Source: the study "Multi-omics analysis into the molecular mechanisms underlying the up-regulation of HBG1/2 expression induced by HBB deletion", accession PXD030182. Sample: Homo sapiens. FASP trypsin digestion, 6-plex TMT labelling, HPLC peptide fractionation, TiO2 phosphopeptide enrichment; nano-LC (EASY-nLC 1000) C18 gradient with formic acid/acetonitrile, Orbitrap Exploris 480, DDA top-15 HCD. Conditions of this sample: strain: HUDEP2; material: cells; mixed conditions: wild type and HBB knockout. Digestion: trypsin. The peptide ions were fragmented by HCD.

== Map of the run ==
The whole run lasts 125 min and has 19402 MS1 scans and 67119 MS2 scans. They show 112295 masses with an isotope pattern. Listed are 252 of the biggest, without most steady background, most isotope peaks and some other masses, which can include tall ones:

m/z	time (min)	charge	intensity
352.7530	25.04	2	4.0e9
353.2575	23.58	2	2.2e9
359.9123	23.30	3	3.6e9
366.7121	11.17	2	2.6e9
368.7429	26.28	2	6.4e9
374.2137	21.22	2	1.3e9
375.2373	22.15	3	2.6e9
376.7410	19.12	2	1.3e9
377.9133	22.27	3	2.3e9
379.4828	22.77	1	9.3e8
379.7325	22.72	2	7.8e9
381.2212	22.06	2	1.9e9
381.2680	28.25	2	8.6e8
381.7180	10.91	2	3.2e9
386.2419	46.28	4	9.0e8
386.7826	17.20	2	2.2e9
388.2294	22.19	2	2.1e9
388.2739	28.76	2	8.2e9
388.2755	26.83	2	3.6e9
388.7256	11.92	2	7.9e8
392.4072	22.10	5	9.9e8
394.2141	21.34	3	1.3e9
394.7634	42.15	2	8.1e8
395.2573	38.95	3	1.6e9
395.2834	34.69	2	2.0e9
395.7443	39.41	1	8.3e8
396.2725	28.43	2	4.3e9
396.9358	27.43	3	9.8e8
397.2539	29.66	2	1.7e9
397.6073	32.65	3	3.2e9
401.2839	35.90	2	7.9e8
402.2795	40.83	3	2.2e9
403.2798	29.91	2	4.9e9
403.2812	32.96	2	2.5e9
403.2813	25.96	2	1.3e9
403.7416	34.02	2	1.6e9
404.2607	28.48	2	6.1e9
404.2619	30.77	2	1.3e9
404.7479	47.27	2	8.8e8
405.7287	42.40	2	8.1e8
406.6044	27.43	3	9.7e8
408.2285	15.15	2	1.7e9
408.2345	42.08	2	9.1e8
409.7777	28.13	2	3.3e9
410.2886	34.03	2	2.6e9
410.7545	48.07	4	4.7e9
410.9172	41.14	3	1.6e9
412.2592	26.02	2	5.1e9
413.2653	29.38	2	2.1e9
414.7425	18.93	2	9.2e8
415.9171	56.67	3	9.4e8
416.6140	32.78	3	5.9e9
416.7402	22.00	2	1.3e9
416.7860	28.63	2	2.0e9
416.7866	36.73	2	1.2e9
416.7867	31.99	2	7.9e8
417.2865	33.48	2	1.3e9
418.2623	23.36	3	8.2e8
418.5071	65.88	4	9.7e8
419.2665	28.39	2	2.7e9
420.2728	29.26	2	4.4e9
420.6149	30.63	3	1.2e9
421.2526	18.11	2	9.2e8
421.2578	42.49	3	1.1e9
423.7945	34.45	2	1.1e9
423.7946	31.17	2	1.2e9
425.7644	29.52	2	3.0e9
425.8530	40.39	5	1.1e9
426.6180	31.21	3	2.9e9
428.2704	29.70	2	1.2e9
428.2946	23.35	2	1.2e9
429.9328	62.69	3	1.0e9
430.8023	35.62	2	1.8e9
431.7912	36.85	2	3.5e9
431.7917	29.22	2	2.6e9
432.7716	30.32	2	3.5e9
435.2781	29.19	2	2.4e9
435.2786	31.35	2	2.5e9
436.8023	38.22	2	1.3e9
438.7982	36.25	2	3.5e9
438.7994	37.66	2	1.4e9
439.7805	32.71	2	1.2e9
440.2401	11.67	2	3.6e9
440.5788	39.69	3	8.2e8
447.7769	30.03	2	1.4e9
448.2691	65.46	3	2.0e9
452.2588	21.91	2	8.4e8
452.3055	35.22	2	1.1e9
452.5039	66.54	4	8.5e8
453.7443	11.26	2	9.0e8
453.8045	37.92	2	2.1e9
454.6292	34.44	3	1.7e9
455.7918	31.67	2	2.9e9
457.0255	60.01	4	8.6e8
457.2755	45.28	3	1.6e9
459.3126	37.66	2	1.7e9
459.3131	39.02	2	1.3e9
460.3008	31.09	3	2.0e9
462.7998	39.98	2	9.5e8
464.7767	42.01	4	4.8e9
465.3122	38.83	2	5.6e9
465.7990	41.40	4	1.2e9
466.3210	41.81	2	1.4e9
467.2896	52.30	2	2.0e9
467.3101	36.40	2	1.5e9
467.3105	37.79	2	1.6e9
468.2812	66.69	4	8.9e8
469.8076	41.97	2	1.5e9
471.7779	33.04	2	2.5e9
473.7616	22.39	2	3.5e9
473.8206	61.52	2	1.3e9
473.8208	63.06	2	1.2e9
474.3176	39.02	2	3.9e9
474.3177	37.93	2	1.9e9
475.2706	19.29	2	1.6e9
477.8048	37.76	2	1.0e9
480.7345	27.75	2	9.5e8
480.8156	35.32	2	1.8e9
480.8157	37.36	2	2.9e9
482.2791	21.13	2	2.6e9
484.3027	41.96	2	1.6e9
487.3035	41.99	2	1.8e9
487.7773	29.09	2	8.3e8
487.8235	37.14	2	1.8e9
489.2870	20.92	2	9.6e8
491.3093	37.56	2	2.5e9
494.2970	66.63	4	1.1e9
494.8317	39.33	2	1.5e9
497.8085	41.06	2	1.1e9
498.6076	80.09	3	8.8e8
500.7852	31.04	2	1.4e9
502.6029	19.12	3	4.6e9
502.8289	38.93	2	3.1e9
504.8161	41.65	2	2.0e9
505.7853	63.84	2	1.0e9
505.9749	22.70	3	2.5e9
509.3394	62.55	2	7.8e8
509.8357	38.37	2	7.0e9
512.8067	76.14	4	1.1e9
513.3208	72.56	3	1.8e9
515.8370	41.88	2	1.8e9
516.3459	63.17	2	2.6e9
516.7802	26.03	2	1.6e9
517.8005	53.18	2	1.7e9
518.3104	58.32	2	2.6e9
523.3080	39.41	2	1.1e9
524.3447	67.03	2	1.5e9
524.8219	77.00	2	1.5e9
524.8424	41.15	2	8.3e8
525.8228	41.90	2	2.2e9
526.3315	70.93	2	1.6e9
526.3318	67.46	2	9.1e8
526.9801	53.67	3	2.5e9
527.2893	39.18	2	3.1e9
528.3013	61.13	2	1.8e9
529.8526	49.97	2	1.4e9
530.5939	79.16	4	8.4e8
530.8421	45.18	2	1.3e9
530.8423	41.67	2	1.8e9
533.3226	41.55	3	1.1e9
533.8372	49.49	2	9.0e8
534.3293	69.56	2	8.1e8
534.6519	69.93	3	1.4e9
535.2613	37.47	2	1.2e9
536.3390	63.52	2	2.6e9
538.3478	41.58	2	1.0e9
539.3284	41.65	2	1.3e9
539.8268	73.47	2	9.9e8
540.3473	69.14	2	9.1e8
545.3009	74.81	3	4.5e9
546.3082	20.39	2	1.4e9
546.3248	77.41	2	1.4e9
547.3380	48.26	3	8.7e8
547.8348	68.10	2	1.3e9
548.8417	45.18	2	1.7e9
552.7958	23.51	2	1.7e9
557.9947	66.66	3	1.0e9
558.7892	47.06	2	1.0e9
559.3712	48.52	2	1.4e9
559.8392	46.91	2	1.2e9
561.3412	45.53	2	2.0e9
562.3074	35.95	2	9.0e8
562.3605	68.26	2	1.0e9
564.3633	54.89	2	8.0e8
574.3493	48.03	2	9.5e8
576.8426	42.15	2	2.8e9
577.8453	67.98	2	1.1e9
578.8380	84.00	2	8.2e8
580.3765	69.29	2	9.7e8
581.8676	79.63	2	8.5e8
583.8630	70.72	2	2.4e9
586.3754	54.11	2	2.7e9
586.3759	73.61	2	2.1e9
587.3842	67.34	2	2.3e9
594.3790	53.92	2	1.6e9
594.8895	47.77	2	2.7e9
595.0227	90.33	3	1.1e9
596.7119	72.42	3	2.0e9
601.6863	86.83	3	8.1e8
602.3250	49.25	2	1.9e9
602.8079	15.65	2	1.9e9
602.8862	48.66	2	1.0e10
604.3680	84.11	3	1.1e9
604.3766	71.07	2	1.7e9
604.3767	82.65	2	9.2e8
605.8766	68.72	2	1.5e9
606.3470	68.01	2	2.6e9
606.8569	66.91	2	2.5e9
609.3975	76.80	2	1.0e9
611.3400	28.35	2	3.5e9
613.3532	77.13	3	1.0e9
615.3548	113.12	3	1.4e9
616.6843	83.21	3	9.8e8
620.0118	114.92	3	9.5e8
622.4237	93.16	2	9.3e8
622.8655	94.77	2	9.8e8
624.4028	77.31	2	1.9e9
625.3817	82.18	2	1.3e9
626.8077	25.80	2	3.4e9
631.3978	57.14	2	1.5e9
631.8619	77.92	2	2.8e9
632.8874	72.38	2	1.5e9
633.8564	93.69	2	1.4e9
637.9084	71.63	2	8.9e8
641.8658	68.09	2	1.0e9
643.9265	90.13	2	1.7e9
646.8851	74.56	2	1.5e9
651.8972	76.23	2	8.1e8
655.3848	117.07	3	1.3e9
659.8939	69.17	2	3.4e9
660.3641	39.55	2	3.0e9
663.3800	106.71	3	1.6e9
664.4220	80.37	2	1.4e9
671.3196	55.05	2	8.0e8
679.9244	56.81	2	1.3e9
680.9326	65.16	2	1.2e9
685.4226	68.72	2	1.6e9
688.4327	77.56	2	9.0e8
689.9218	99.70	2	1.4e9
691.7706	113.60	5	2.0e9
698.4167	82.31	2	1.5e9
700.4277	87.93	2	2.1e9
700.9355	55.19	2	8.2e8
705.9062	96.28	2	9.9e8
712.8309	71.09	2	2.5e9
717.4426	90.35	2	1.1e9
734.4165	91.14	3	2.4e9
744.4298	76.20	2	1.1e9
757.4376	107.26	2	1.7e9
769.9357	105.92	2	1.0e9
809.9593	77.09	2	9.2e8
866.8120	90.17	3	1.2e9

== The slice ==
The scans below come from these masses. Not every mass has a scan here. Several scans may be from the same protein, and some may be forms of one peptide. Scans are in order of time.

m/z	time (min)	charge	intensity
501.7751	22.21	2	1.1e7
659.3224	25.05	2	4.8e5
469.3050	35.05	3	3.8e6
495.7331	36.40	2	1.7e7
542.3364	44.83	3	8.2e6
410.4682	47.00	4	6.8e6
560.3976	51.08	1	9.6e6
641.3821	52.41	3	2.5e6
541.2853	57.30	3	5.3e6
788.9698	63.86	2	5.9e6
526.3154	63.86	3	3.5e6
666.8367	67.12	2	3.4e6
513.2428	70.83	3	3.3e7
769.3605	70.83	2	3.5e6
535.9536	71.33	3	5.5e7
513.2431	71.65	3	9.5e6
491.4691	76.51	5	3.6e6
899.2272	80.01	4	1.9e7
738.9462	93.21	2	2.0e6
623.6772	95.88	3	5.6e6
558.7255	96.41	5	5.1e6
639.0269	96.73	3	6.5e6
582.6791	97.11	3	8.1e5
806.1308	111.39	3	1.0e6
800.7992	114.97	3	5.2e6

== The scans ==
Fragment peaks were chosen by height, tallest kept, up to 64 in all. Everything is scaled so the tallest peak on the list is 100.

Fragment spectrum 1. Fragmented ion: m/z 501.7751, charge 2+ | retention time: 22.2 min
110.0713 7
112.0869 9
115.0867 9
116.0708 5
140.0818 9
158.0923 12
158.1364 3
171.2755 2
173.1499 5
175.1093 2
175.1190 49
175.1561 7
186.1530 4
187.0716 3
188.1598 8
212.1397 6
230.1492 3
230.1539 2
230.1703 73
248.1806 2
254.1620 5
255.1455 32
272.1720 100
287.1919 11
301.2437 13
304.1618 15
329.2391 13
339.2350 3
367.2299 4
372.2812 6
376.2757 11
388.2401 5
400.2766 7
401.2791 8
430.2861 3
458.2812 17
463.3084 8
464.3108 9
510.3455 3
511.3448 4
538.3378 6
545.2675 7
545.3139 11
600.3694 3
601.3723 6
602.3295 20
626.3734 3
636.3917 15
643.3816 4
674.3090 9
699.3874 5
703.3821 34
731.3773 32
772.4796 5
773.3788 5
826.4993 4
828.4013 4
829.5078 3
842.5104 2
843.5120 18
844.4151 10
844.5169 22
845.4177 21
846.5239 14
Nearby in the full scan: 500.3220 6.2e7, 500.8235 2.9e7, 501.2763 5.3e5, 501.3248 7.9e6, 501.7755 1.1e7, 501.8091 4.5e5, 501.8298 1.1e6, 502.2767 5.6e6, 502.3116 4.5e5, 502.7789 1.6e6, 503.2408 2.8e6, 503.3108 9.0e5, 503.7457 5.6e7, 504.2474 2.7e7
ID: (tmt)-VESGEPR (almost certain, 98%)
Protein: Protein zwilch homolog (ZWILCH, Q9H900)
Identified fragments: 112.0869 = Imm-R-NH3 | 158.0923 = y(1)-NH3 | 175.1190 = y(1) | 187.0716 = internal GE | 230.1703 = intact tag | 254.1620 = y(2)-H2O | 255.1455 = y(2)-NH3 | 272.1720 = y(2) | 301.2437 = a(1) | 329.2391 = b(1) | 430.2861 = a(2) | 458.2812 = b(2) | 545.2675 = y(5) | 545.3139 = b(3) | 602.3295 = b(4) | 674.3090 = y(6) | 703.3821 = a(5) | 731.3773 = b(5)

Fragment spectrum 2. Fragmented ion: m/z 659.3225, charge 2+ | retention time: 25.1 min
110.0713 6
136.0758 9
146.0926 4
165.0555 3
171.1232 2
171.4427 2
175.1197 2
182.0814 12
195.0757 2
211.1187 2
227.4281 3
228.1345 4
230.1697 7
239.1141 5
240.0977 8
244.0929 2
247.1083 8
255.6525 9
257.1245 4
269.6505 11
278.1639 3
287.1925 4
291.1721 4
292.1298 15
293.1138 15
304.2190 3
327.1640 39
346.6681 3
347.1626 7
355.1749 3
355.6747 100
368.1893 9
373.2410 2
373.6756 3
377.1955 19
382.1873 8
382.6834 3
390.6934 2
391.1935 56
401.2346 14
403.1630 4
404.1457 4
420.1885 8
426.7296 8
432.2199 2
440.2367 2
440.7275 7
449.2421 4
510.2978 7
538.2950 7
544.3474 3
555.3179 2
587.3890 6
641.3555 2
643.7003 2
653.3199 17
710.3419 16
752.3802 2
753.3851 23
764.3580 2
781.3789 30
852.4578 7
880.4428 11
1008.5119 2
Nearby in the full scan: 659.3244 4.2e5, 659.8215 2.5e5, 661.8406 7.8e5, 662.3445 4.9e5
ID: (tmt)-GNHDGAVQQY (almost certain, 99%)
Protein: Vacuolar protein sorting-associated protein 11 homolog (VPS11, Q9H270)
Identified fragments: 110.0713 = Imm-H | 136.0758 = Imm-Y | 182.0814 = y(1) | 228.1345 = internal VQ | 230.1697 = intact tag | 244.0929 = internal DGA | 257.1245 = internal QQ | 287.1925 = b(1) | 292.1298 = y(2)-H2O | 293.1138 = y(2)-NH3 | 346.6681 = b(5)-H2O++ | 347.1626 = b(5)-NH3++ | 355.6747 = b(5)++ | 373.2410 = a(2) | 382.1873 = b(6)-H2O++ | 382.6834 = b(6)-NH3++ | 391.1935 = b(6)++ | 401.2346 = b(2) | 420.1885 = y(3)-H2O | 440.7275 = b(7)++ | 510.2978 = a(3) | 538.2950 = b(3) | 653.3199 = b(4) | 710.3419 = b(5) | 753.3851 = a(6) | 764.3580 = b(6)-NH3 | 781.3789 = b(6) | 852.4578 = a(7) | 880.4428 = b(7) | 1008.5119 = b(8)

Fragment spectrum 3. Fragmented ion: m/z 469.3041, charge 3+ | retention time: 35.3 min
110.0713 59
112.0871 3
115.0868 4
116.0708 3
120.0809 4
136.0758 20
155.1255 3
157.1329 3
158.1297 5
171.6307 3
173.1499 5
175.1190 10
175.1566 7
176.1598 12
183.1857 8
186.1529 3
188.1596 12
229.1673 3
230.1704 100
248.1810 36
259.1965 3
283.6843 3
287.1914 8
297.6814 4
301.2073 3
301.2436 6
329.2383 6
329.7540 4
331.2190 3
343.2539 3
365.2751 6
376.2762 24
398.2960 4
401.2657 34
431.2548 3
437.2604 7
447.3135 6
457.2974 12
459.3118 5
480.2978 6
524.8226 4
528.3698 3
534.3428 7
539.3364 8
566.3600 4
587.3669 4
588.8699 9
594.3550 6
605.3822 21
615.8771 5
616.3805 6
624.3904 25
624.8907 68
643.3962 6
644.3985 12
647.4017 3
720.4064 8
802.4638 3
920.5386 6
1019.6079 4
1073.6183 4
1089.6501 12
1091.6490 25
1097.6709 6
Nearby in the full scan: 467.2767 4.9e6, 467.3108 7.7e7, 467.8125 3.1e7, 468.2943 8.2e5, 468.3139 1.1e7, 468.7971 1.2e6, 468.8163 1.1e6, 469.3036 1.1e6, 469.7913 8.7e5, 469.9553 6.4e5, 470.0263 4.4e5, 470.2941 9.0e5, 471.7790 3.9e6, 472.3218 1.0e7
ID: (tmt)-VK(tmt)DASAK(tmt) (almost certain, 99%)
Protein: Sorting nexin-6 (SNX6, Q9UNH7)
Identified fragments: 230.1704 = intact tag | 301.2436 = a(1) | 329.2383 = b(1) | 376.2762 = y(1) | 401.2657 = b(3)++ | 447.3135 = y(2) | 480.2978 = b(5)++ | 534.3428 = y(3) | 539.3364 = y(6)++ | 587.3669 = y(4)-H2O | 605.3822 = y(4) | 720.4064 = y(5)

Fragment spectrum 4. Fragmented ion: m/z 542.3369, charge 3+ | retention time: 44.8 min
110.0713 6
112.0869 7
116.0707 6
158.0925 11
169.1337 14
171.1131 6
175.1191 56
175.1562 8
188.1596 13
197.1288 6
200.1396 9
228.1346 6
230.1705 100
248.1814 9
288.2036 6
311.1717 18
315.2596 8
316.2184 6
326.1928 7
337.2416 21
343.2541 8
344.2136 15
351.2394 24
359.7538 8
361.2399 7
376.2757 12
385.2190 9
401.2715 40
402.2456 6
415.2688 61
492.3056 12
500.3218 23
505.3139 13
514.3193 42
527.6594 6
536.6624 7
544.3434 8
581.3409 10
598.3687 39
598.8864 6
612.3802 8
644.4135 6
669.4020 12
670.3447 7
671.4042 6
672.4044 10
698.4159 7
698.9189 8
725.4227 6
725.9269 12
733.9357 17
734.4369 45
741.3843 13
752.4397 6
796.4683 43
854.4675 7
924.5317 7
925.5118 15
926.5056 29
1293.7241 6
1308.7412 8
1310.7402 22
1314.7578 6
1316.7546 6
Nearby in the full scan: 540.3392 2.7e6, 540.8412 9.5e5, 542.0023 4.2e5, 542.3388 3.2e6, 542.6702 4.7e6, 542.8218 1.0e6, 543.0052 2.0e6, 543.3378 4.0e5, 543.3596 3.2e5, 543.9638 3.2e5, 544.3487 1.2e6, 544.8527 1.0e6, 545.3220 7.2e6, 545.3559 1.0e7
ID: (tmt)-NK(tmt)QPTPVNIR (almost certain, 99%)
Protein: Chromatin target of PRMT1 protein (CHTOP, Q9Y3Y2)
Identified fragments: 112.0869 = Imm-R-NH3 | 158.0925 = y(1)-NH3 | 175.1191 = y(1) | 230.1705 = intact tag | 288.2036 = y(2) | 311.1717 = internal PVN | 316.2184 = a(1) | 344.2136 = b(1) | 351.2394 = b(2)++ | 385.2190 = y(3)-NH3 | 402.2456 = y(3) | 415.2688 = b(3)++ | 505.3139 = b(5)-H2O++ | 514.3193 = b(5)++ | 536.6624 = precursor-NH3+++ | 581.3409 = y(5)-NH3 | 598.3687 = y(5) | 612.3802 = b(7)++ | 669.4020 = b(8)++ | 796.4683 = y(7) | 924.5317 = y(8)

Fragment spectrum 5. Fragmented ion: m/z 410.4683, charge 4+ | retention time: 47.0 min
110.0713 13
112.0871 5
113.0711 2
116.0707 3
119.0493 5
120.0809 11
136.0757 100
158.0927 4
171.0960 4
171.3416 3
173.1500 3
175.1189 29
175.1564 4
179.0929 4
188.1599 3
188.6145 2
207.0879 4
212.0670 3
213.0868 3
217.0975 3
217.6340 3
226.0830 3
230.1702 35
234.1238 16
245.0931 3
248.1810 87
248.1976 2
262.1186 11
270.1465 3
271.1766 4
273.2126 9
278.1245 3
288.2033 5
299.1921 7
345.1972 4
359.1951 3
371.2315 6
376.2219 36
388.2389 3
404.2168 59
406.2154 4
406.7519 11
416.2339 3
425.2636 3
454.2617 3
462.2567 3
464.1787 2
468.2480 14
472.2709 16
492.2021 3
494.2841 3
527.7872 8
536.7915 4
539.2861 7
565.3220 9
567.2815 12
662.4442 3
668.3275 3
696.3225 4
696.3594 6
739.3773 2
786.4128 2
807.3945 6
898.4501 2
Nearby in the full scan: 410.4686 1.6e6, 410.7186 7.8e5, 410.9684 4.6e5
ID: unidentified

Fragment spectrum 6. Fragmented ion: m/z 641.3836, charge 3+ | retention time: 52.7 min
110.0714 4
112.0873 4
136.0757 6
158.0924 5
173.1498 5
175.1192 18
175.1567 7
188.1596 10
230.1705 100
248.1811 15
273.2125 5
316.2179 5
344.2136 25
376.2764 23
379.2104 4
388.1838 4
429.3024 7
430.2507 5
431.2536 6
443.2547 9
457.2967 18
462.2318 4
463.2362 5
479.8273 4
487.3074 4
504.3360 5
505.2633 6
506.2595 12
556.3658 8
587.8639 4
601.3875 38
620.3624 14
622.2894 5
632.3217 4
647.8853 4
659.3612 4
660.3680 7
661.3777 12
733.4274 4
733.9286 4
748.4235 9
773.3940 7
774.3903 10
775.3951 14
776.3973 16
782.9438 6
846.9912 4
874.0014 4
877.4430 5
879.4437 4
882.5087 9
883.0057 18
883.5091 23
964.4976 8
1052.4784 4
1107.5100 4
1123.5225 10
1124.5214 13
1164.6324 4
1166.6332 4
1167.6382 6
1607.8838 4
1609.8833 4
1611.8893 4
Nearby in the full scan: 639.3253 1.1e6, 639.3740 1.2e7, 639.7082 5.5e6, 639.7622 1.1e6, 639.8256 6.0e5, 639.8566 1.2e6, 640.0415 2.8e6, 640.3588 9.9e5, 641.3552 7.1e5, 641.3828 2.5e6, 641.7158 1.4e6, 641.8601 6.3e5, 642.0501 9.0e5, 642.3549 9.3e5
ID: (tmt)-NLYQSEK(tmt)PQK(tmt) (almost certain, 99%)
Protein: Protein zwilch homolog (ZWILCH, Q9H900)
Identified fragments: 136.0757 = Imm-Y | 230.1705 = intact tag | 316.2179 = a(1) | 344.2136 = b(1) | 376.2764 = y(1) | 429.3024 = a(2) | 457.2967 = b(2) | 479.8273 = y(4)++ | 487.3074 = y(2)-NH3 | 504.3360 = y(2) | 587.8639 = y(6)++ | 601.3875 = y(3) | 620.3624 = b(3) | 661.3777 = b(7)++ | 733.4274 = y(8)++ | 733.9286 = y(8)++ iso1 | 748.4235 = b(4) | 964.4976 = b(6)

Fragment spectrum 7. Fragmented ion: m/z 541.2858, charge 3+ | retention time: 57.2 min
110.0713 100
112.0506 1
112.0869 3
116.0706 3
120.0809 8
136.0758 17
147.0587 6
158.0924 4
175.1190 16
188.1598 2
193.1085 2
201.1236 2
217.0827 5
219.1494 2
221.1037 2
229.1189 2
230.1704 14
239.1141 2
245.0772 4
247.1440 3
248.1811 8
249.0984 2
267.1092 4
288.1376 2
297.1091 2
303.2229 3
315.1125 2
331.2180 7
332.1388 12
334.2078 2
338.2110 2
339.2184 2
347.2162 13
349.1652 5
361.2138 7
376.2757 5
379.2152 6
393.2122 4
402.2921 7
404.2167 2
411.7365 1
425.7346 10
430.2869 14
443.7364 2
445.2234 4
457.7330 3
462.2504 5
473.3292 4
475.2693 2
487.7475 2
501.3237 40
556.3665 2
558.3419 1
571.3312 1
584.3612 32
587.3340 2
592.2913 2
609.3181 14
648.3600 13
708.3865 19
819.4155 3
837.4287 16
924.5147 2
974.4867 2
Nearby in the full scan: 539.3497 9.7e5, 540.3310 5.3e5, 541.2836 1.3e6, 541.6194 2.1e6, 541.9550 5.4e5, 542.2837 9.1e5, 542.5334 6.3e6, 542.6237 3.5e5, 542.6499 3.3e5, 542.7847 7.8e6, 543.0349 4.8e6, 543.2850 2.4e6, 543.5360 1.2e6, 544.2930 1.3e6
ID: [+229.1629]-TVAM[+15.9949]HEVFLC[+71.0371]R (highly likely, 90%)
Protein: Sorting nexin-6 (SNX6, Q9UNH7)
Identified fragments: 110.0713 = Imm-H | 112.0869 = Imm-R-NH3 | 120.0809 = Imm-F | 158.0924 = y(1)-NH3 | 175.1190 = y(1) | 201.1236 = internal EV-CO | 219.1494 = internal VF-CO | 229.1189 = internal EV | 230.1704 = intact tag | 239.1141 = internal HE-CO | 247.1440 = internal VF | 249.0984 = internal HE-H2O | 267.1092 = internal HE | 288.1376 = internal LC[+71.0371] | 303.2229 = a(1) | 331.2180 = b(1) | 332.1388 = y(2)-NH3 | 349.1652 = y(2) | 393.2122 = b(5)++ | 402.2921 = a(2) | 430.2869 = b(2) | 445.2234 = y(3)-NH3 | 457.7330 = b(6)++ | 462.2504 = y(3) | 473.3292 = a(3) | 487.7475 = y(7)++ | 501.3237 = b(3) | 584.3612 = b(4)-CH4SO | 592.2913 = y(4)-NH3 | 609.3181 = y(4) | 648.3600 = b(4) | 708.3865 = y(5) | 819.4155 = y(6)-H2O | 837.4287 = y(6) | 974.4867 = y(7)

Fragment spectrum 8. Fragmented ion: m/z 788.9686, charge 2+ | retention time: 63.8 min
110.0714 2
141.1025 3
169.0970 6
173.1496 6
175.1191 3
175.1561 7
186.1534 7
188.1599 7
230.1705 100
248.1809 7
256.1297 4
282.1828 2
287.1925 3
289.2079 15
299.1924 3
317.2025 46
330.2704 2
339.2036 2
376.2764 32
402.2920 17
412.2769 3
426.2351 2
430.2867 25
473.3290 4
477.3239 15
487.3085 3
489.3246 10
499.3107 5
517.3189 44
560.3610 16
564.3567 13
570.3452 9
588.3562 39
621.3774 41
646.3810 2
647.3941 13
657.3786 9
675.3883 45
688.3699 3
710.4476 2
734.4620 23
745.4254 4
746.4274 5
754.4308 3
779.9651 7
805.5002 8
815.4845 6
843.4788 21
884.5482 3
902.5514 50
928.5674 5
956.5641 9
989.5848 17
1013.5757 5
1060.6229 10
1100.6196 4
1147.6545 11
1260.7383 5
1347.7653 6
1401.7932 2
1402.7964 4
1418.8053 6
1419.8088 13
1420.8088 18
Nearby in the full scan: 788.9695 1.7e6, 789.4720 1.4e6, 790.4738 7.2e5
ID: (tmt)-SLSASPALGSTK(tmt) (almost certain, 99%)
Protein: NAD kinase (NADK, O95544)
Identified fragments: 141.1025 = internal PA-CO | 169.0970 = internal PA | 230.1705 = intact tag | 256.1297 = internal ASP | 282.1828 = internal PAL | 289.2079 = a(1) | 317.2025 = b(1) | 339.2036 = internal PALG | 376.2764 = y(1) | 402.2920 = a(2) | 412.2769 = b(2)-H2O | 426.2351 = internal PALGS | 430.2867 = b(2) | 477.3239 = y(2) | 489.3246 = a(3) | 499.3107 = b(3)-H2O | 517.3189 = b(3) | 560.3610 = a(4) | 564.3567 = y(3) | 570.3452 = b(4)-H2O | 588.3562 = b(4) | 621.3774 = y(4) | 647.3941 = a(5) | 657.3786 = b(5)-H2O | 675.3883 = b(5) | 734.4620 = y(5) | 754.4308 = b(6)-H2O | 779.9651 = precursor-H2O++ | 805.5002 = y(6) | 815.4845 = a(7) | 843.4788 = b(7) | 884.5482 = y(7)-H2O | 902.5514 = y(7) | 928.5674 = a(8) | 956.5641 = b(8) | 989.5848 = y(8) | 1013.5757 = b(9) | 1060.6229 = y(9) | 1100.6196 = b(10) | 1147.6545 = y(10) | 1260.7383 = y(11)

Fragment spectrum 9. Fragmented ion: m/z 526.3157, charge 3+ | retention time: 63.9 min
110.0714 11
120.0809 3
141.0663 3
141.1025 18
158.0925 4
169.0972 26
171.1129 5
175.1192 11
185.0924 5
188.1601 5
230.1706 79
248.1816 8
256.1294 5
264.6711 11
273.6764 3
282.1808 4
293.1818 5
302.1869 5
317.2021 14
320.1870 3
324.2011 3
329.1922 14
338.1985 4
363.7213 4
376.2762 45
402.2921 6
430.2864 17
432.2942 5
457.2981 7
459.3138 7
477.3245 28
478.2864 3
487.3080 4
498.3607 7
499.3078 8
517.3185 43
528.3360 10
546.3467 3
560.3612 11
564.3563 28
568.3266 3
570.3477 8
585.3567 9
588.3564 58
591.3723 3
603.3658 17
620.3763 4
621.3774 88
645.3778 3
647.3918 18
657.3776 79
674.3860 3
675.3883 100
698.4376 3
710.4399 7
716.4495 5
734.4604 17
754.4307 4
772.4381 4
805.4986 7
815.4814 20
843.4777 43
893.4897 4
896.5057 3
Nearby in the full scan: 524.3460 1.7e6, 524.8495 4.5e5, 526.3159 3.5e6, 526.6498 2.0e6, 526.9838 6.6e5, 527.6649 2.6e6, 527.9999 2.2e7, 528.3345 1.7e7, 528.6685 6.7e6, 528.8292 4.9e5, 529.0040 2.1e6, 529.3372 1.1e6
Same neutral mass as scan 8, at another charge and at about the same time. The peaks in common include that scan's b(5), b(7), y(1), y(2), y(3), y(4), y(5) and y(6).
ID: (tmt)-SLSASPALGSTK(tmt) (almost certain, 99%)
Protein: NAD kinase (NADK, O95544)
Identified fragments: 141.1025 = internal PA-CO | 169.0972 = internal PA | 171.1129 = internal LG | 185.0924 = internal SP | 230.1706 = intact tag | 256.1294 = internal ASP | 273.6764 = y(3)-H2O++ | 282.1808 = internal PAL | 302.1869 = y(4)-H2O++ | 317.2021 = b(1) | 376.2762 = y(1) | 402.2921 = a(2) | 430.2864 = b(2) | 459.3138 = y(2)-H2O | 477.3245 = y(2) | 499.3078 = b(3)-H2O | 517.3185 = b(3) | 546.3467 = y(3)-H2O | 560.3612 = a(4) | 564.3563 = y(3) | 570.3477 = b(4)-H2O | 588.3564 = b(4) | 603.3658 = y(4)-H2O | 621.3774 = y(4) | 647.3918 = a(5) | 657.3776 = b(5)-H2O | 675.3883 = b(5) | 716.4495 = y(5)-H2O | 734.4604 = y(5) | 754.4307 = b(6)-H2O | 772.4381 = b(6) | 805.4986 = y(6) | 815.4814 = a(7) | 843.4777 = b(7)

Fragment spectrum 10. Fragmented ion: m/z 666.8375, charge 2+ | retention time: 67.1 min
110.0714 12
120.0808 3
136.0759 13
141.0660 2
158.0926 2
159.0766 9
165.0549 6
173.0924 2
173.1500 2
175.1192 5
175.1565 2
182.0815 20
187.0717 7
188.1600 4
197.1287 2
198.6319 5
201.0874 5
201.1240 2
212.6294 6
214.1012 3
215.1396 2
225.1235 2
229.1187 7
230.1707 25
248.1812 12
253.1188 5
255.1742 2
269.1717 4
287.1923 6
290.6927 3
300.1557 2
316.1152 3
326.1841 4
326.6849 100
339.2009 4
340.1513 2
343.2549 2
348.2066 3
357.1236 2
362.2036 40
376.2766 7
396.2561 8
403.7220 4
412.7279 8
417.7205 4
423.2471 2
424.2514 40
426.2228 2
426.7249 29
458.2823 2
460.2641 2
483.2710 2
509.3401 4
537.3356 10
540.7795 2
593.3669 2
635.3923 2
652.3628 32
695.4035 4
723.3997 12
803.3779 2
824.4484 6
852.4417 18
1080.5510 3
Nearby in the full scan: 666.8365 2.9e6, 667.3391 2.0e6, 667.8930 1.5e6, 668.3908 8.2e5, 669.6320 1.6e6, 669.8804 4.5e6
ID: (tmt)-GHLDAELDAY (almost certain, 99%)
Protein: Chromatin target of PRMT1 protein (CHTOP, Q9Y3Y2)
Identified fragments: 110.0714 = Imm-H | 136.0759 = Imm-Y | 159.0766 = internal DA-CO | 173.0924 = internal AE-CO | 182.0815 = y(1) | 187.0717 = internal DA | 201.0874 = internal AE | 201.1240 = internal LD-CO | 229.1187 = internal LD | 230.1707 = intact tag | 253.1188 = y(2) | 287.1923 = b(1) | 300.1557 = internal LDA | 316.1152 = internal DAE | 362.2036 = b(5)++ | 396.2561 = a(2) | 417.7205 = b(6)-H2O++ | 424.2514 = b(2) | 426.7249 = b(6)++ | 483.2710 = b(7)++ | 509.3401 = a(3) | 537.3356 = b(3) | 540.7795 = b(8)++ | 652.3628 = b(4) | 695.4035 = a(5) | 723.3997 = b(5) | 824.4484 = a(6) | 852.4417 = b(6) | 1080.5510 = b(8)

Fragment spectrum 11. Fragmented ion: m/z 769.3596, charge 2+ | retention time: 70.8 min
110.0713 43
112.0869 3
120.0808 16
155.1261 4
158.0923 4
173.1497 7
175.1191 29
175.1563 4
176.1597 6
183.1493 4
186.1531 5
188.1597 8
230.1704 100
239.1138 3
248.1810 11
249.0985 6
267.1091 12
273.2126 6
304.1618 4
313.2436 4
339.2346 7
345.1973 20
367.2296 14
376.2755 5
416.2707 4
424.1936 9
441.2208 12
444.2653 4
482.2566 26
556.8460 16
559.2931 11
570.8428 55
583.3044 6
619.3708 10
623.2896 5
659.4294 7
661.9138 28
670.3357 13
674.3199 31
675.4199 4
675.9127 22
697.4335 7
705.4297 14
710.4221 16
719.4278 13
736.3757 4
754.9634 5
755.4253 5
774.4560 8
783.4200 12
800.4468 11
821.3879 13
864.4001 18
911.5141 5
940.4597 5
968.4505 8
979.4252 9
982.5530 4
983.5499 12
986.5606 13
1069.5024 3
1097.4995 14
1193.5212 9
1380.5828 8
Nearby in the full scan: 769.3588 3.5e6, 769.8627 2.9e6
ID: (tmt)-DVDDFFEHER (almost certain, 99%)
Protein: Sorting nexin-6 (SNX6, Q9UNH7)
Identified fragments: 110.0713 = Imm-H | 112.0869 = Imm-R-NH3 | 120.0808 = Imm-F | 158.0923 = y(1)-NH3 | 175.1191 = y(1) | 230.1704 = intact tag | 304.1618 = y(2) | 345.1973 = b(1) | 416.2707 = a(2) | 424.1936 = y(3)-NH3 | 441.2208 = y(3) | 444.2653 = b(2) | 559.2931 = b(3) | 674.3199 = b(4) | 821.3879 = b(5) | 864.4001 = y(6) | 940.4597 = a(6) | 968.4505 = b(6) | 979.4252 = y(7) | 1069.5024 = a(7) | 1097.4995 = b(7) | 1193.5212 = y(9)

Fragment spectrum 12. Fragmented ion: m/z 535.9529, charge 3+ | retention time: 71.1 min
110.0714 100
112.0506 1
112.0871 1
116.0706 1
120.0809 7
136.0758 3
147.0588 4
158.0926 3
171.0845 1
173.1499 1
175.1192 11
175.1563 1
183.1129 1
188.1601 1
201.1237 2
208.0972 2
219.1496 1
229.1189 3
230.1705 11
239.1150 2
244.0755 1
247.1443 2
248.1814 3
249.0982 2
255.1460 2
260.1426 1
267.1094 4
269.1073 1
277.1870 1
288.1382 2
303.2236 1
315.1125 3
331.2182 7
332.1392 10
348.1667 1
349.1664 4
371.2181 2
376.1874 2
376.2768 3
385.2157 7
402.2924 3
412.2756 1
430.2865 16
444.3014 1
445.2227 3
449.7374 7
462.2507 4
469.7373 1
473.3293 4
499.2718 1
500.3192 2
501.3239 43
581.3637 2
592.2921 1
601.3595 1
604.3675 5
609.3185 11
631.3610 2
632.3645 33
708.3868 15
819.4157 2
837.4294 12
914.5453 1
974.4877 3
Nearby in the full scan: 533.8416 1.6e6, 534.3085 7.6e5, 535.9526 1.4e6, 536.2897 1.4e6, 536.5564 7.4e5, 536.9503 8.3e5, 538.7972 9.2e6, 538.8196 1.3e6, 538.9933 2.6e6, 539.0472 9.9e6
Compared with scan 7, the neutral mass is about 16.00 Da lighter. Recurring here: scan 7's b(3), y(1), y(2), y(3), y(4), y(5), y(6) and y(7). Shifted by that mass, divided by the ion's charge: that scan's b(4) to 632.3645, b(5)++ to 385.2157, b(6)++ to 449.7374.
ID: [+229.1629]-TVAMHEVFLC[+71.0371]R (highly likely, 90%)
Protein: Sorting nexin-6 (SNX6, Q9UNH7)
Identified fragments: 110.0714 = Imm-H | 112.0871 = Imm-R-NH3 | 120.0809 = Imm-F | 158.0926 = y(1)-NH3 | 175.1192 = y(1) | 201.1237 = internal EV-CO | 219.1496 = internal VF-CO | 229.1189 = internal EV | 230.1705 = intact tag | 239.1150 = internal HE-CO | 247.1443 = internal VF | 249.0982 = internal HE-H2O | 260.1426 = internal LC[+71.0371]-CO | 267.1094 = internal HE | 269.1073 = internal MH | 288.1382 = internal LC[+71.0371] | 303.2236 = a(1) | 331.2182 = b(1) | 332.1392 = y(2)-NH3 | 349.1664 = y(2) | 376.1874 = internal EVF | 385.2157 = b(5)++ | 402.2924 = a(2) | 412.2756 = b(2)-H2O | 430.2865 = b(2) | 445.2227 = y(3)-NH3 | 449.7374 = b(6)++ | 462.2507 = y(3) | 473.3293 = a(3) | 499.2718 = b(7)++ | 501.3239 = b(3) | 592.2921 = y(4)-NH3 | 604.3675 = a(4) | 609.3185 = y(4) | 632.3645 = b(4) | 708.3868 = y(5) | 819.4157 = y(6)-H2O | 837.4294 = y(6) | 974.4877 = y(7)

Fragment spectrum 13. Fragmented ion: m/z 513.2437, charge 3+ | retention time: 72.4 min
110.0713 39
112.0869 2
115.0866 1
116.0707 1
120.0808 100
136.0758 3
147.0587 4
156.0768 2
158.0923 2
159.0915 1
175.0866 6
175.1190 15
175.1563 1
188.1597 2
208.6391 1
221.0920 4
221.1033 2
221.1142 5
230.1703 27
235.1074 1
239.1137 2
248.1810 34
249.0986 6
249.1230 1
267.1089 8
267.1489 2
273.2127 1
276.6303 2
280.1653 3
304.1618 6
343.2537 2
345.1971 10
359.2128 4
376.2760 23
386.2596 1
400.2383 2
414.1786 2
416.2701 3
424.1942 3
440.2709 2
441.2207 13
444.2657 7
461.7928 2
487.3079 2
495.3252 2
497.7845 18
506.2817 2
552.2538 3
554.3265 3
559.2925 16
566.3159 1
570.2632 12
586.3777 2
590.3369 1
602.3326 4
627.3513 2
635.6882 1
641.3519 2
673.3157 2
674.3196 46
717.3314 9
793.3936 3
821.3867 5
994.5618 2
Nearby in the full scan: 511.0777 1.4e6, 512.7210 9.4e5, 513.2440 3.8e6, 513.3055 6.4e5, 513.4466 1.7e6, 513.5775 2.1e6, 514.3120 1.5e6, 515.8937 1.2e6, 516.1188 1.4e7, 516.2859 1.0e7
Same neutral mass as scan 11, at another charge, but 2 min later. The peaks in common include that scan's b(1), b(2), b(3), b(4), b(5), y(1), y(2) and y(3).
ID: (tmt)-DVDDFFEHER (almost certain, 99%)
Protein: Sorting nexin-6 (SNX6, Q9UNH7)
Identified fragments: 110.0713 = Imm-H | 112.0869 = Imm-R-NH3 | 120.0808 = Imm-F | 158.0923 = y(1)-NH3 | 175.1190 = y(1) | 221.1142 = y(3)++ | 230.1703 = intact tag | 239.1137 = internal EH-CO | 249.0986 = internal EH-H2O | 267.1089 = internal EH | 276.6303 = y(4)-H2O++ | 304.1618 = y(2) | 345.1971 = b(1) | 414.1786 = internal FEH | 416.2701 = a(2) | 424.1942 = y(3)-NH3 | 441.2207 = y(3) | 444.2657 = b(2) | 552.2538 = y(4)-H2O | 559.2925 = b(3) | 570.2632 = y(4) | 674.3196 = b(4) | 717.3314 = y(5) | 793.3936 = a(5) | 821.3867 = b(5)

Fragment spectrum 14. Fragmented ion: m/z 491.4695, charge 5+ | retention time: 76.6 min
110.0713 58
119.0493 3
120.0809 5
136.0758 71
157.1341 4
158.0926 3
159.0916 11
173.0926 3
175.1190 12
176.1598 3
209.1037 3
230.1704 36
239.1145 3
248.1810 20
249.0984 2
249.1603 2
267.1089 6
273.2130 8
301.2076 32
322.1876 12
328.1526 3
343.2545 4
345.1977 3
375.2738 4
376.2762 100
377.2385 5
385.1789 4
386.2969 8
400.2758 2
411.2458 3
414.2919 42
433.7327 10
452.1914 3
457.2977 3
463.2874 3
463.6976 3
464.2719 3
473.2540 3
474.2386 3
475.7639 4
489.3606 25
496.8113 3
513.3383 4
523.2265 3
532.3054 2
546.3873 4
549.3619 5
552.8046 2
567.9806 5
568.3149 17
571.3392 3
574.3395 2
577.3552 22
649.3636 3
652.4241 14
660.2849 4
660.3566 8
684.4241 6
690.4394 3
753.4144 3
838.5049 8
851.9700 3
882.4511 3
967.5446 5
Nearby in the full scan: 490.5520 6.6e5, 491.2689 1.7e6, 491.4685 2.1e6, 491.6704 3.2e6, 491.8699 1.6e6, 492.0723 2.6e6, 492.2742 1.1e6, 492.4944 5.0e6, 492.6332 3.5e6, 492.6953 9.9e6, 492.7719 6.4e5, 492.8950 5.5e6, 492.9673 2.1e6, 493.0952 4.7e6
ID: (tmt)-ALYLAENHAHHEWYLK(tmt) (almost certain, 99%)
Protein: Vacuolar protein sorting-associated protein 11 homolog (VPS11, Q9H270)
Identified fragments: 110.0713 = Imm-H | 136.0758 = Imm-Y | 159.0916 = Imm-W | 209.1037 = internal HA | 230.1704 = intact tag | 239.1145 = internal HE-CO | 249.0984 = internal HE-H2O | 267.1089 = internal HE | 273.2130 = a(1) | 301.2076 = b(1) | 376.2762 = y(1) | 386.2969 = a(2) | 411.2458 = y(4)-NH3++ | 414.2919 = b(2) | 452.1914 = internal AENH | 475.7639 = y(5)-NH3++ | 489.3606 = y(2) | 549.3619 = a(3) | 552.8046 = y(6)++ | 577.3552 = b(3) | 652.4241 = y(3) | 690.4394 = b(4) | 838.5049 = y(4) | 882.4511 = y(12)++ | 967.5446 = y(5)

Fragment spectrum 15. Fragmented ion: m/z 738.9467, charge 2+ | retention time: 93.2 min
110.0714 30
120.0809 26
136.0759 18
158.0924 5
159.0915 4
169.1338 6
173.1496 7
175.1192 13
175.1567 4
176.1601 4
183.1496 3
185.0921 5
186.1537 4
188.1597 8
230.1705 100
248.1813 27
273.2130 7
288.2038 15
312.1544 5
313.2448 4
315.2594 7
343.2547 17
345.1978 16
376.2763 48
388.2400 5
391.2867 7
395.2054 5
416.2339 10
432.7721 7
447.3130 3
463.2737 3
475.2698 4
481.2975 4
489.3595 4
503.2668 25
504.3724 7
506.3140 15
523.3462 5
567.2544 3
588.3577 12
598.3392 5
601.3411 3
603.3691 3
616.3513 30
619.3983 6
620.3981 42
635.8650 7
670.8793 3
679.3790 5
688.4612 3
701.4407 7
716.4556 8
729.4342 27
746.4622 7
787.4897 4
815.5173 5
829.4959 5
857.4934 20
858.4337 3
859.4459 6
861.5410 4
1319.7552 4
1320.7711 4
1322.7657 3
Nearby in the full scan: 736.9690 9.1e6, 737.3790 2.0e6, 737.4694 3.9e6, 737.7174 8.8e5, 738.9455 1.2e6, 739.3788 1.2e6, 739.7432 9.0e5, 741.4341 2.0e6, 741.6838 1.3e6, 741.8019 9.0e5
ID: (tmt)-DASLLQPFK(tmt) (almost certain, 99%)
Protein: NAD kinase (NADK, O95544)
Identified fragments: 120.0809 = Imm-F | 230.1705 = intact tag | 345.1978 = b(1) | 376.2763 = y(1) | 388.2400 = a(2) | 416.2339 = b(2) | 475.2698 = a(3) | 503.2668 = b(3) | 506.3140 = y(2)-NH3 | 523.3462 = y(2) | 588.3577 = a(4) | 598.3392 = b(4)-H2O | 603.3691 = y(3)-NH3 | 616.3513 = b(4) | 620.3981 = y(3) | 701.4407 = a(5) | 729.4342 = b(5) | 829.4959 = a(6) | 857.4934 = b(6) | 861.5410 = y(5)

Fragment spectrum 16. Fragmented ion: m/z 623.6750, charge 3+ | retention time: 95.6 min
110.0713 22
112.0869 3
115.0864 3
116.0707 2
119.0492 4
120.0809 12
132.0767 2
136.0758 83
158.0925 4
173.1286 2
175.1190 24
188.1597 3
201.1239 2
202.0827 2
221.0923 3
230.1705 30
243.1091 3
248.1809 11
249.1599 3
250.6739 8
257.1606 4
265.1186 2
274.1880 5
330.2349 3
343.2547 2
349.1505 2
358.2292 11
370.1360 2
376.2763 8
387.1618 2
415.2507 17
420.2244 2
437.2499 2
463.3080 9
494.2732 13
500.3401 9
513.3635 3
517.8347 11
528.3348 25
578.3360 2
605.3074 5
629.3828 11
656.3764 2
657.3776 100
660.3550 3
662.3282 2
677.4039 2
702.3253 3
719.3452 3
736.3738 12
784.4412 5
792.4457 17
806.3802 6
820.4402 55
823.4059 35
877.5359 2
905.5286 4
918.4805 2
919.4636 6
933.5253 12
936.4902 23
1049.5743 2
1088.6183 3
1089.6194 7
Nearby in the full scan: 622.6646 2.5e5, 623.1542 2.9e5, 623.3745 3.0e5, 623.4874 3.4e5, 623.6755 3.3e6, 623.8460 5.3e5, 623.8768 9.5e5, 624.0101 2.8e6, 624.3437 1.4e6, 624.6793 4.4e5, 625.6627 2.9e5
ID: (tmt)-QGIEYILSNQGYVR (almost certain, 99%)
Protein: Inverted formin-2 (INF2, Q27J81)
Identified fragments: 112.0869 = Imm-R-NH3 | 136.0758 = Imm-Y | 158.0925 = y(1)-NH3 | 173.1286 = internal LS-CO | 175.1190 = y(1) | 201.1239 = internal LS | 202.0827 = internal SN | 221.0923 = internal GY | 230.1705 = intact tag | 243.1091 = internal NQ | 257.1606 = y(2)-NH3 | 274.1880 = y(2) | 330.2349 = a(1) | 349.1505 = internal QGY | 358.2292 = b(1) | 387.1618 = internal SNQG | 415.2507 = b(2) | 420.2244 = y(3)-NH3 | 437.2499 = y(3) | 494.2732 = y(4) | 500.3401 = a(3) | 528.3348 = b(3) | 605.3074 = y(5)-NH3 | 629.3828 = a(4) | 657.3776 = b(4) | 719.3452 = y(6)-NH3 | 736.3738 = y(6) | 792.4457 = a(5) | 806.3802 = y(7)-NH3 | 820.4402 = b(5) | 823.4059 = y(7) | 905.5286 = a(6) | 918.4805 = y(8)-H2O | 919.4636 = y(8)-NH3 | 933.5253 = b(6) | 936.4902 = y(8) | 1049.5743 = y(9)

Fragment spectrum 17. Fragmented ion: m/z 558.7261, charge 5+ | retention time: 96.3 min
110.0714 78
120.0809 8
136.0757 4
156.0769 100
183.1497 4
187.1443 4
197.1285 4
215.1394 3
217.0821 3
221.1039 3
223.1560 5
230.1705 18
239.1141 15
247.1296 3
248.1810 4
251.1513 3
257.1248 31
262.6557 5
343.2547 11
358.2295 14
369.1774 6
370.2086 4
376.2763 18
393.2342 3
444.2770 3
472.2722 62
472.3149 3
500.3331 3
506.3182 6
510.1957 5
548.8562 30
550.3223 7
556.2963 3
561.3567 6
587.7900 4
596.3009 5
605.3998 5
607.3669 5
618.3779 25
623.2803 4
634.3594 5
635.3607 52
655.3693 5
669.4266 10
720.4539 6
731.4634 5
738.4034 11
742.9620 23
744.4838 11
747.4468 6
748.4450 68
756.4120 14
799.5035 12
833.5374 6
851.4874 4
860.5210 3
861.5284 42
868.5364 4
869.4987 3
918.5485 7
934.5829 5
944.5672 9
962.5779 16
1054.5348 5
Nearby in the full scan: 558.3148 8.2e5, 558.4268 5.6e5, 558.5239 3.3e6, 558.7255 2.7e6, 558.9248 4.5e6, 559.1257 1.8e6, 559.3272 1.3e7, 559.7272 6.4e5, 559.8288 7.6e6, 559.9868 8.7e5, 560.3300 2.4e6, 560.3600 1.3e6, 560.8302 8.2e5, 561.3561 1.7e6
ID: (tmt)-QNPLDEQHIFQLPVRPTAVK(tmt) via the M+1 peak (almost certain, 99%)
Protein: Protein zwilch homolog (ZWILCH, Q9H900)
Identified fragments: 110.0714 = Imm-H | 120.0809 = Imm-F | 230.1705 = intact tag | 358.2295 = b(1) | 376.2763 = y(1) | 444.2770 = a(2) | 472.2722 = b(2) | 500.3331 = y(7)++ | 510.1957 = internal DEQH | 548.8562 = y(8)++ | 587.7900 = b(8)-NH3++ | 596.3009 = b(8)++ | 605.3998 = y(9)++ | 669.4266 = y(10)++ | 742.9620 = y(11)++ | 744.4838 = y(5) | 799.5035 = y(12)++ | 1054.5348 = b(7)

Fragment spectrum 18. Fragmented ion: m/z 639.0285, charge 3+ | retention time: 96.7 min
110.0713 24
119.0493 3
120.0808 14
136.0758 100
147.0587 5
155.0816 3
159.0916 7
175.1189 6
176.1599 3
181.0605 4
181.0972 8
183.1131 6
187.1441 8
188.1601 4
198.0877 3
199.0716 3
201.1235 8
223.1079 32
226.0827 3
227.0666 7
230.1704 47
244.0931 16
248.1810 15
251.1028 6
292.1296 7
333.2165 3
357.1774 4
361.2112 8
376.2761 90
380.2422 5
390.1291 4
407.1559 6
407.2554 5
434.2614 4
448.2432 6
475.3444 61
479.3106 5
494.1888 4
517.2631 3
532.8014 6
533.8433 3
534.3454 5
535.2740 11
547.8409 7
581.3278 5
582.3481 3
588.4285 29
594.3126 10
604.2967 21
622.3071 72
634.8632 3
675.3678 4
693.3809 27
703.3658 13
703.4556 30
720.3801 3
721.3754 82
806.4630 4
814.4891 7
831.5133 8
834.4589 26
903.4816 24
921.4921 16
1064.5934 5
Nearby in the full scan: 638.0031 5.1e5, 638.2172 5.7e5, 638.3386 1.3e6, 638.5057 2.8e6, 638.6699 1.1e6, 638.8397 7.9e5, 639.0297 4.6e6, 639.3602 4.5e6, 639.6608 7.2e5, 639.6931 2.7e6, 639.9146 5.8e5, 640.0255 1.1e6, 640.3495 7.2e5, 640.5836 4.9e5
ID: (tmt)-MSSSVISYQDLVK(tmt) (almost certain, 99%)
Protein: Protein zwilch homolog (ZWILCH, Q9H900)
Identified fragments: 136.0758 = Imm-Y | 183.1131 = internal IS-H2O | 201.1235 = internal IS | 223.1079 = internal SY-CO | 230.1704 = intact tag | 244.0931 = internal QD | 251.1028 = internal SY | 292.1296 = internal YQ | 333.2165 = a(1) | 357.1774 = internal QDL | 361.2112 = b(1) | 376.2761 = y(1) | 407.1559 = internal YQD | 407.2554 = y(5)-H2O++ | 448.2432 = b(2) | 475.3444 = y(2) | 494.1888 = internal SYQD | 517.2631 = b(3)-H2O | 535.2740 = b(3) | 588.4285 = y(3) | 594.3126 = a(4) | 604.2967 = b(4)-H2O | 622.3071 = b(4) | 693.3809 = a(5) | 703.3658 = b(5)-H2O | 703.4556 = y(4) | 721.3754 = b(5) | 806.4630 = a(6) | 814.4891 = y(5)-NH3 | 831.5133 = y(5) | 834.4589 = b(6) | 903.4816 = b(7)-H2O | 921.4921 = b(7)

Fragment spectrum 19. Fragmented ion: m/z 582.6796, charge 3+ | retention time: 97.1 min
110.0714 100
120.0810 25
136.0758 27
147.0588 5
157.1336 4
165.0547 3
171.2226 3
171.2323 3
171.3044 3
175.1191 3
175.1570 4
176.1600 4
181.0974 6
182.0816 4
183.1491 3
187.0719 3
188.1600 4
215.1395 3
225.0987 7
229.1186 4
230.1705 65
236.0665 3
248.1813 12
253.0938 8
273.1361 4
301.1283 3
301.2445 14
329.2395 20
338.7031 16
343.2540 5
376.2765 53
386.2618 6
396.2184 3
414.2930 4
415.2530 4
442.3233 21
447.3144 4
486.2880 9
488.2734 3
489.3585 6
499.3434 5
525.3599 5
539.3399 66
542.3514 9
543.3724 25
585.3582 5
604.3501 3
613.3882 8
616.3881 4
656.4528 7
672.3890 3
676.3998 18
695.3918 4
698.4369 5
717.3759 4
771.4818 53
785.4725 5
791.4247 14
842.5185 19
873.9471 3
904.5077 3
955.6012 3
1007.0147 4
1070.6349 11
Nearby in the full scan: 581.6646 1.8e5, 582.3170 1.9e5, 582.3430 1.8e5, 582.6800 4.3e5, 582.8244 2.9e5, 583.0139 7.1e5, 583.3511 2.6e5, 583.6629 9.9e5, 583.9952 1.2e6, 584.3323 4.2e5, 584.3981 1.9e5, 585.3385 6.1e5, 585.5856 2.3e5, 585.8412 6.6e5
ID: (tmt)-VLTLDALDHYK(tmt) (almost certain, 99%)
Protein: Inverted formin-2 (INF2, Q27J81)
Identified fragments: 110.0714 = Imm-H | 136.0758 = Imm-Y | 187.0719 = internal DA | 215.1395 = internal LT | 225.0987 = internal DH-CO | 229.1186 = internal LD | 230.1705 = intact tag | 253.0938 = internal DH | 273.1361 = internal HY-CO | 301.1283 = internal HY | 301.2445 = a(1) | 329.2395 = b(1) | 338.7031 = y(3)++ | 376.2765 = y(1) | 396.2184 = y(4)++ | 442.3233 = b(2) | 488.2734 = y(6)++ | 525.3599 = b(3)-H2O | 539.3399 = y(2) | 543.3724 = b(3) | 604.3501 = b(9)++ | 656.4528 = b(4) | 676.3998 = y(3) | 771.4818 = b(5) | 791.4247 = y(4) | 842.5185 = b(6) | 904.5077 = y(5) | 955.6012 = b(7) | 1070.6349 = b(8)

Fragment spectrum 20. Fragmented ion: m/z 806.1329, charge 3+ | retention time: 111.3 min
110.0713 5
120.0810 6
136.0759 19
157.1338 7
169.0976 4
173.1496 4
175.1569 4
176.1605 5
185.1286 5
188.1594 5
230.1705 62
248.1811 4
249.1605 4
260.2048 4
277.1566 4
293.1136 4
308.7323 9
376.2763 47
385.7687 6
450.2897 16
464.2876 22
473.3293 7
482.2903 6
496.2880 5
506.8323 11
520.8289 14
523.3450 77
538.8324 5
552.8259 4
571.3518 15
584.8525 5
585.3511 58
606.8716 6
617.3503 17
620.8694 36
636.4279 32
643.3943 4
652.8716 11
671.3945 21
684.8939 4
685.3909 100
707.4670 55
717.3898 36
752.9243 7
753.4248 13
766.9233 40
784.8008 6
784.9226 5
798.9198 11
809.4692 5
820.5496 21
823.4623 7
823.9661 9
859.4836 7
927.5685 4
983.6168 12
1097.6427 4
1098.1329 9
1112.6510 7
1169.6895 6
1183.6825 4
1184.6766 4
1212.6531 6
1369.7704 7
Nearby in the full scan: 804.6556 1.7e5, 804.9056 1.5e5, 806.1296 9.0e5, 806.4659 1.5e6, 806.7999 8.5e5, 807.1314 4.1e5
ID: (tmt)-M(ox)K(tmt)QELEAEYLAIFK(tmt) (almost certain, 99%)
Protein: Sorting nexin-6 (SNX6, Q9UNH7) (or a close relative)
Identified fragments: 120.0810 = Imm-F | 136.0759 = Imm-Y | 230.1705 = intact tag | 376.2763 = y(1) | 496.2880 = b(4)++ | 523.3450 = y(2) | 552.8259 = b(5)++ | 617.3503 = b(6)++ | 636.4279 = y(3) | 652.8716 = b(7)++ | 707.4670 = y(4) | 717.3898 = b(8)++ | 784.8008 = precursor-CH4SO+++ | 798.9198 = b(9)++ | 820.5496 = y(5) | 927.5685 = b(4)-CH4SO | 983.6168 = y(6) | 1112.6510 = y(7) | 1169.6895 = b(6)-CH4SO | 1183.6825 = y(8) | 1184.6766 = y(8) iso1 | 1369.7704 = b(8)-CH4SO

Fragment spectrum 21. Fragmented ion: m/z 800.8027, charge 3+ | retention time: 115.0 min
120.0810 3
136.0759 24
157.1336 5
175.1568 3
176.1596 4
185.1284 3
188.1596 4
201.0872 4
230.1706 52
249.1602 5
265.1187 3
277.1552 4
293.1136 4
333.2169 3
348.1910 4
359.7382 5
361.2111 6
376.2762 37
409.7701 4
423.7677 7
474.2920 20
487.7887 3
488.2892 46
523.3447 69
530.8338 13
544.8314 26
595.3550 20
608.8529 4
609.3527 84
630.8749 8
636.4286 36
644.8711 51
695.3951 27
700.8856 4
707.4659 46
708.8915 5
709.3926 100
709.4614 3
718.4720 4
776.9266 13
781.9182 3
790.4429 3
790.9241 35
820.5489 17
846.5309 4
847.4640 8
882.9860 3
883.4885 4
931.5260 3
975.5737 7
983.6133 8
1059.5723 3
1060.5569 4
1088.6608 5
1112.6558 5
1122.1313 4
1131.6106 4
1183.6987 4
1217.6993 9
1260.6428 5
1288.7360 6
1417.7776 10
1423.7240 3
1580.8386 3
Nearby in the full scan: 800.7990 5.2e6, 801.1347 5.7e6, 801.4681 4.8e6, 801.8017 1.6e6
Relative to scan 20, this peptide measures about 15.99 Da lighter. The peaks in common include scan 20's y(1), y(2), y(3), y(4), y(5), y(6), y(7) and y(8). Moved by the same mass, divided by the ion's charge: scan 20's b(4)++ to 488.2892, b(5)++ to 544.8314, b(6)++ to 609.3527, b(7)++ to 644.8711, b(8)++ to 709.3926.
ID: (tmt)-MK(tmt)QELEAEYLAIFK(tmt) (almost certain, 99%)
Protein: Sorting nexin-6 (SNX6, Q9UNH7) (or a close relative)
Identified fragments: 120.0810 = Imm-F | 136.0759 = Imm-Y | 157.1336 = internal LA-CO | 185.1284 = internal LA | 201.0872 = internal EA | 230.1706 = intact tag | 249.1602 = internal YL-CO | 265.1187 = internal EY-CO | 277.1552 = internal YL | 293.1136 = internal EY | 333.2169 = a(1) | 348.1910 = internal YLA | 359.7382 = b(2)++ | 361.2111 = b(1) | 376.2762 = y(1) | 423.7677 = b(3)++ | 488.2892 = b(4)++ | 523.3447 = y(2) | 544.8314 = b(5)++ | 609.3527 = b(6)++ | 636.4286 = y(3) | 644.8711 = b(7)++ | 700.8856 = b(8)-NH3++ | 707.4659 = y(4) | 709.3926 = b(8)++ | 718.4720 = b(2) | 781.9182 = b(9)-H2O++ | 790.9241 = b(9)++ | 820.5489 = y(5) | 846.5309 = b(3) | 847.4640 = b(10)++ | 882.9860 = b(11)++ | 883.4885 = b(11)++ iso1 | 975.5737 = b(4) | 983.6133 = y(6) | 1088.6608 = b(5) | 1112.6558 = y(7) | 1183.6987 = y(8) | 1217.6993 = b(6) | 1288.7360 = b(7) | 1417.7776 = b(8) | 1580.8386 = b(9)

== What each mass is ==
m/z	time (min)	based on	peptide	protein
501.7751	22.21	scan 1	(tmt)-VESGEPR	ZWILCH
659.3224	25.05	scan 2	(tmt)-GNHDGAVQQY	VPS11
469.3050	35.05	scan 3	(tmt)-VK(tmt)DASAK(tmt)	SNX6
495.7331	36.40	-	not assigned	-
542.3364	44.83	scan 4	(tmt)-NK(tmt)QPTPVNIR	CHTOP
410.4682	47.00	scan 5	not assigned	-
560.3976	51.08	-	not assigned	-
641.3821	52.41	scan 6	(tmt)-NLYQSEK(tmt)PQK(tmt)	ZWILCH
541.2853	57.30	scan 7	[+229.1629]-TVAM[+15.9949]HEVFLC[+71.0371]R	SNX6
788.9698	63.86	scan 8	(tmt)-SLSASPALGSTK(tmt)	NADK
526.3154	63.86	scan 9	(tmt)-SLSASPALGSTK(tmt)	NADK
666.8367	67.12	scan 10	(tmt)-GHLDAELDAY	CHTOP
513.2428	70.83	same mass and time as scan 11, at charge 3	(tmt)-DVDDFFEHER	SNX6
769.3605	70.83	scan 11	(tmt)-DVDDFFEHER	SNX6
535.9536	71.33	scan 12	[+229.1629]-TVAMHEVFLC[+71.0371]R	SNX6
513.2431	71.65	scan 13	(tmt)-DVDDFFEHER	SNX6
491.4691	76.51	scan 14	(tmt)-ALYLAENHAHHEWYLK(tmt)	VPS11
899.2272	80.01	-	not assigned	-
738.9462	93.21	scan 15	(tmt)-DASLLQPFK(tmt)	NADK
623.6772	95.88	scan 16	(tmt)-QGIEYILSNQGYVR	INF2
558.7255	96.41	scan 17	(tmt)-QNPLDEQHIFQLPVRPTAVK(tmt) via the M+1 peak	ZWILCH
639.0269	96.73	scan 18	(tmt)-MSSSVISYQDLVK(tmt)	ZWILCH
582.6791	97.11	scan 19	(tmt)-VLTLDALDHYK(tmt)	INF2
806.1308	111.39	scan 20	(tmt)-M(ox)K(tmt)QELEAEYLAIFK(tmt)	SNX6 (or a close relative)
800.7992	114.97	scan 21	(tmt)-MK(tmt)QELEAEYLAIFK(tmt)	SNX6 (or a close relative)

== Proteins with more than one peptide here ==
- Scans 1, 6, 17 and 18: 4 peptides of Protein zwilch homolog (ZWILCH, Q9H900). These scans cover residues 253-259, 356-368 and 501-530 of its 591 residues.
- Scans 2 and 14: 2 peptides of Vacuolar protein sorting-associated protein 11 homolog (VPS11, Q9H270). These scans cover residues 402-411 and 502-517 of its 941 residues.
- Scans 3, 7, 11, 12, 13, 20 and 21: 4 peptides of Sorting nexin-6 (SNX6, Q9UNH7). These scans cover residues 125-138, 140-150, 205-214 and 224-230 of its 406 residues. 1 of the peptides could also come from a close relative.
- Scans 4 and 10: 2 peptides of Chromatin target of PRMT1 protein (CHTOP, Q9Y3Y2). These scans cover residues 29-38 and 229-238 of its 248 residues.
- Scans 8, 9 and 15: 2 peptides of NAD kinase (NADK, O95544). These scans cover residues 46-57 and 115-123 of its 446 residues.
- Scans 16 and 19: 2 peptides of Inverted formin-2 (INF2, Q27J81). These scans cover residues 113-126 and 159-169 of its 1249 residues.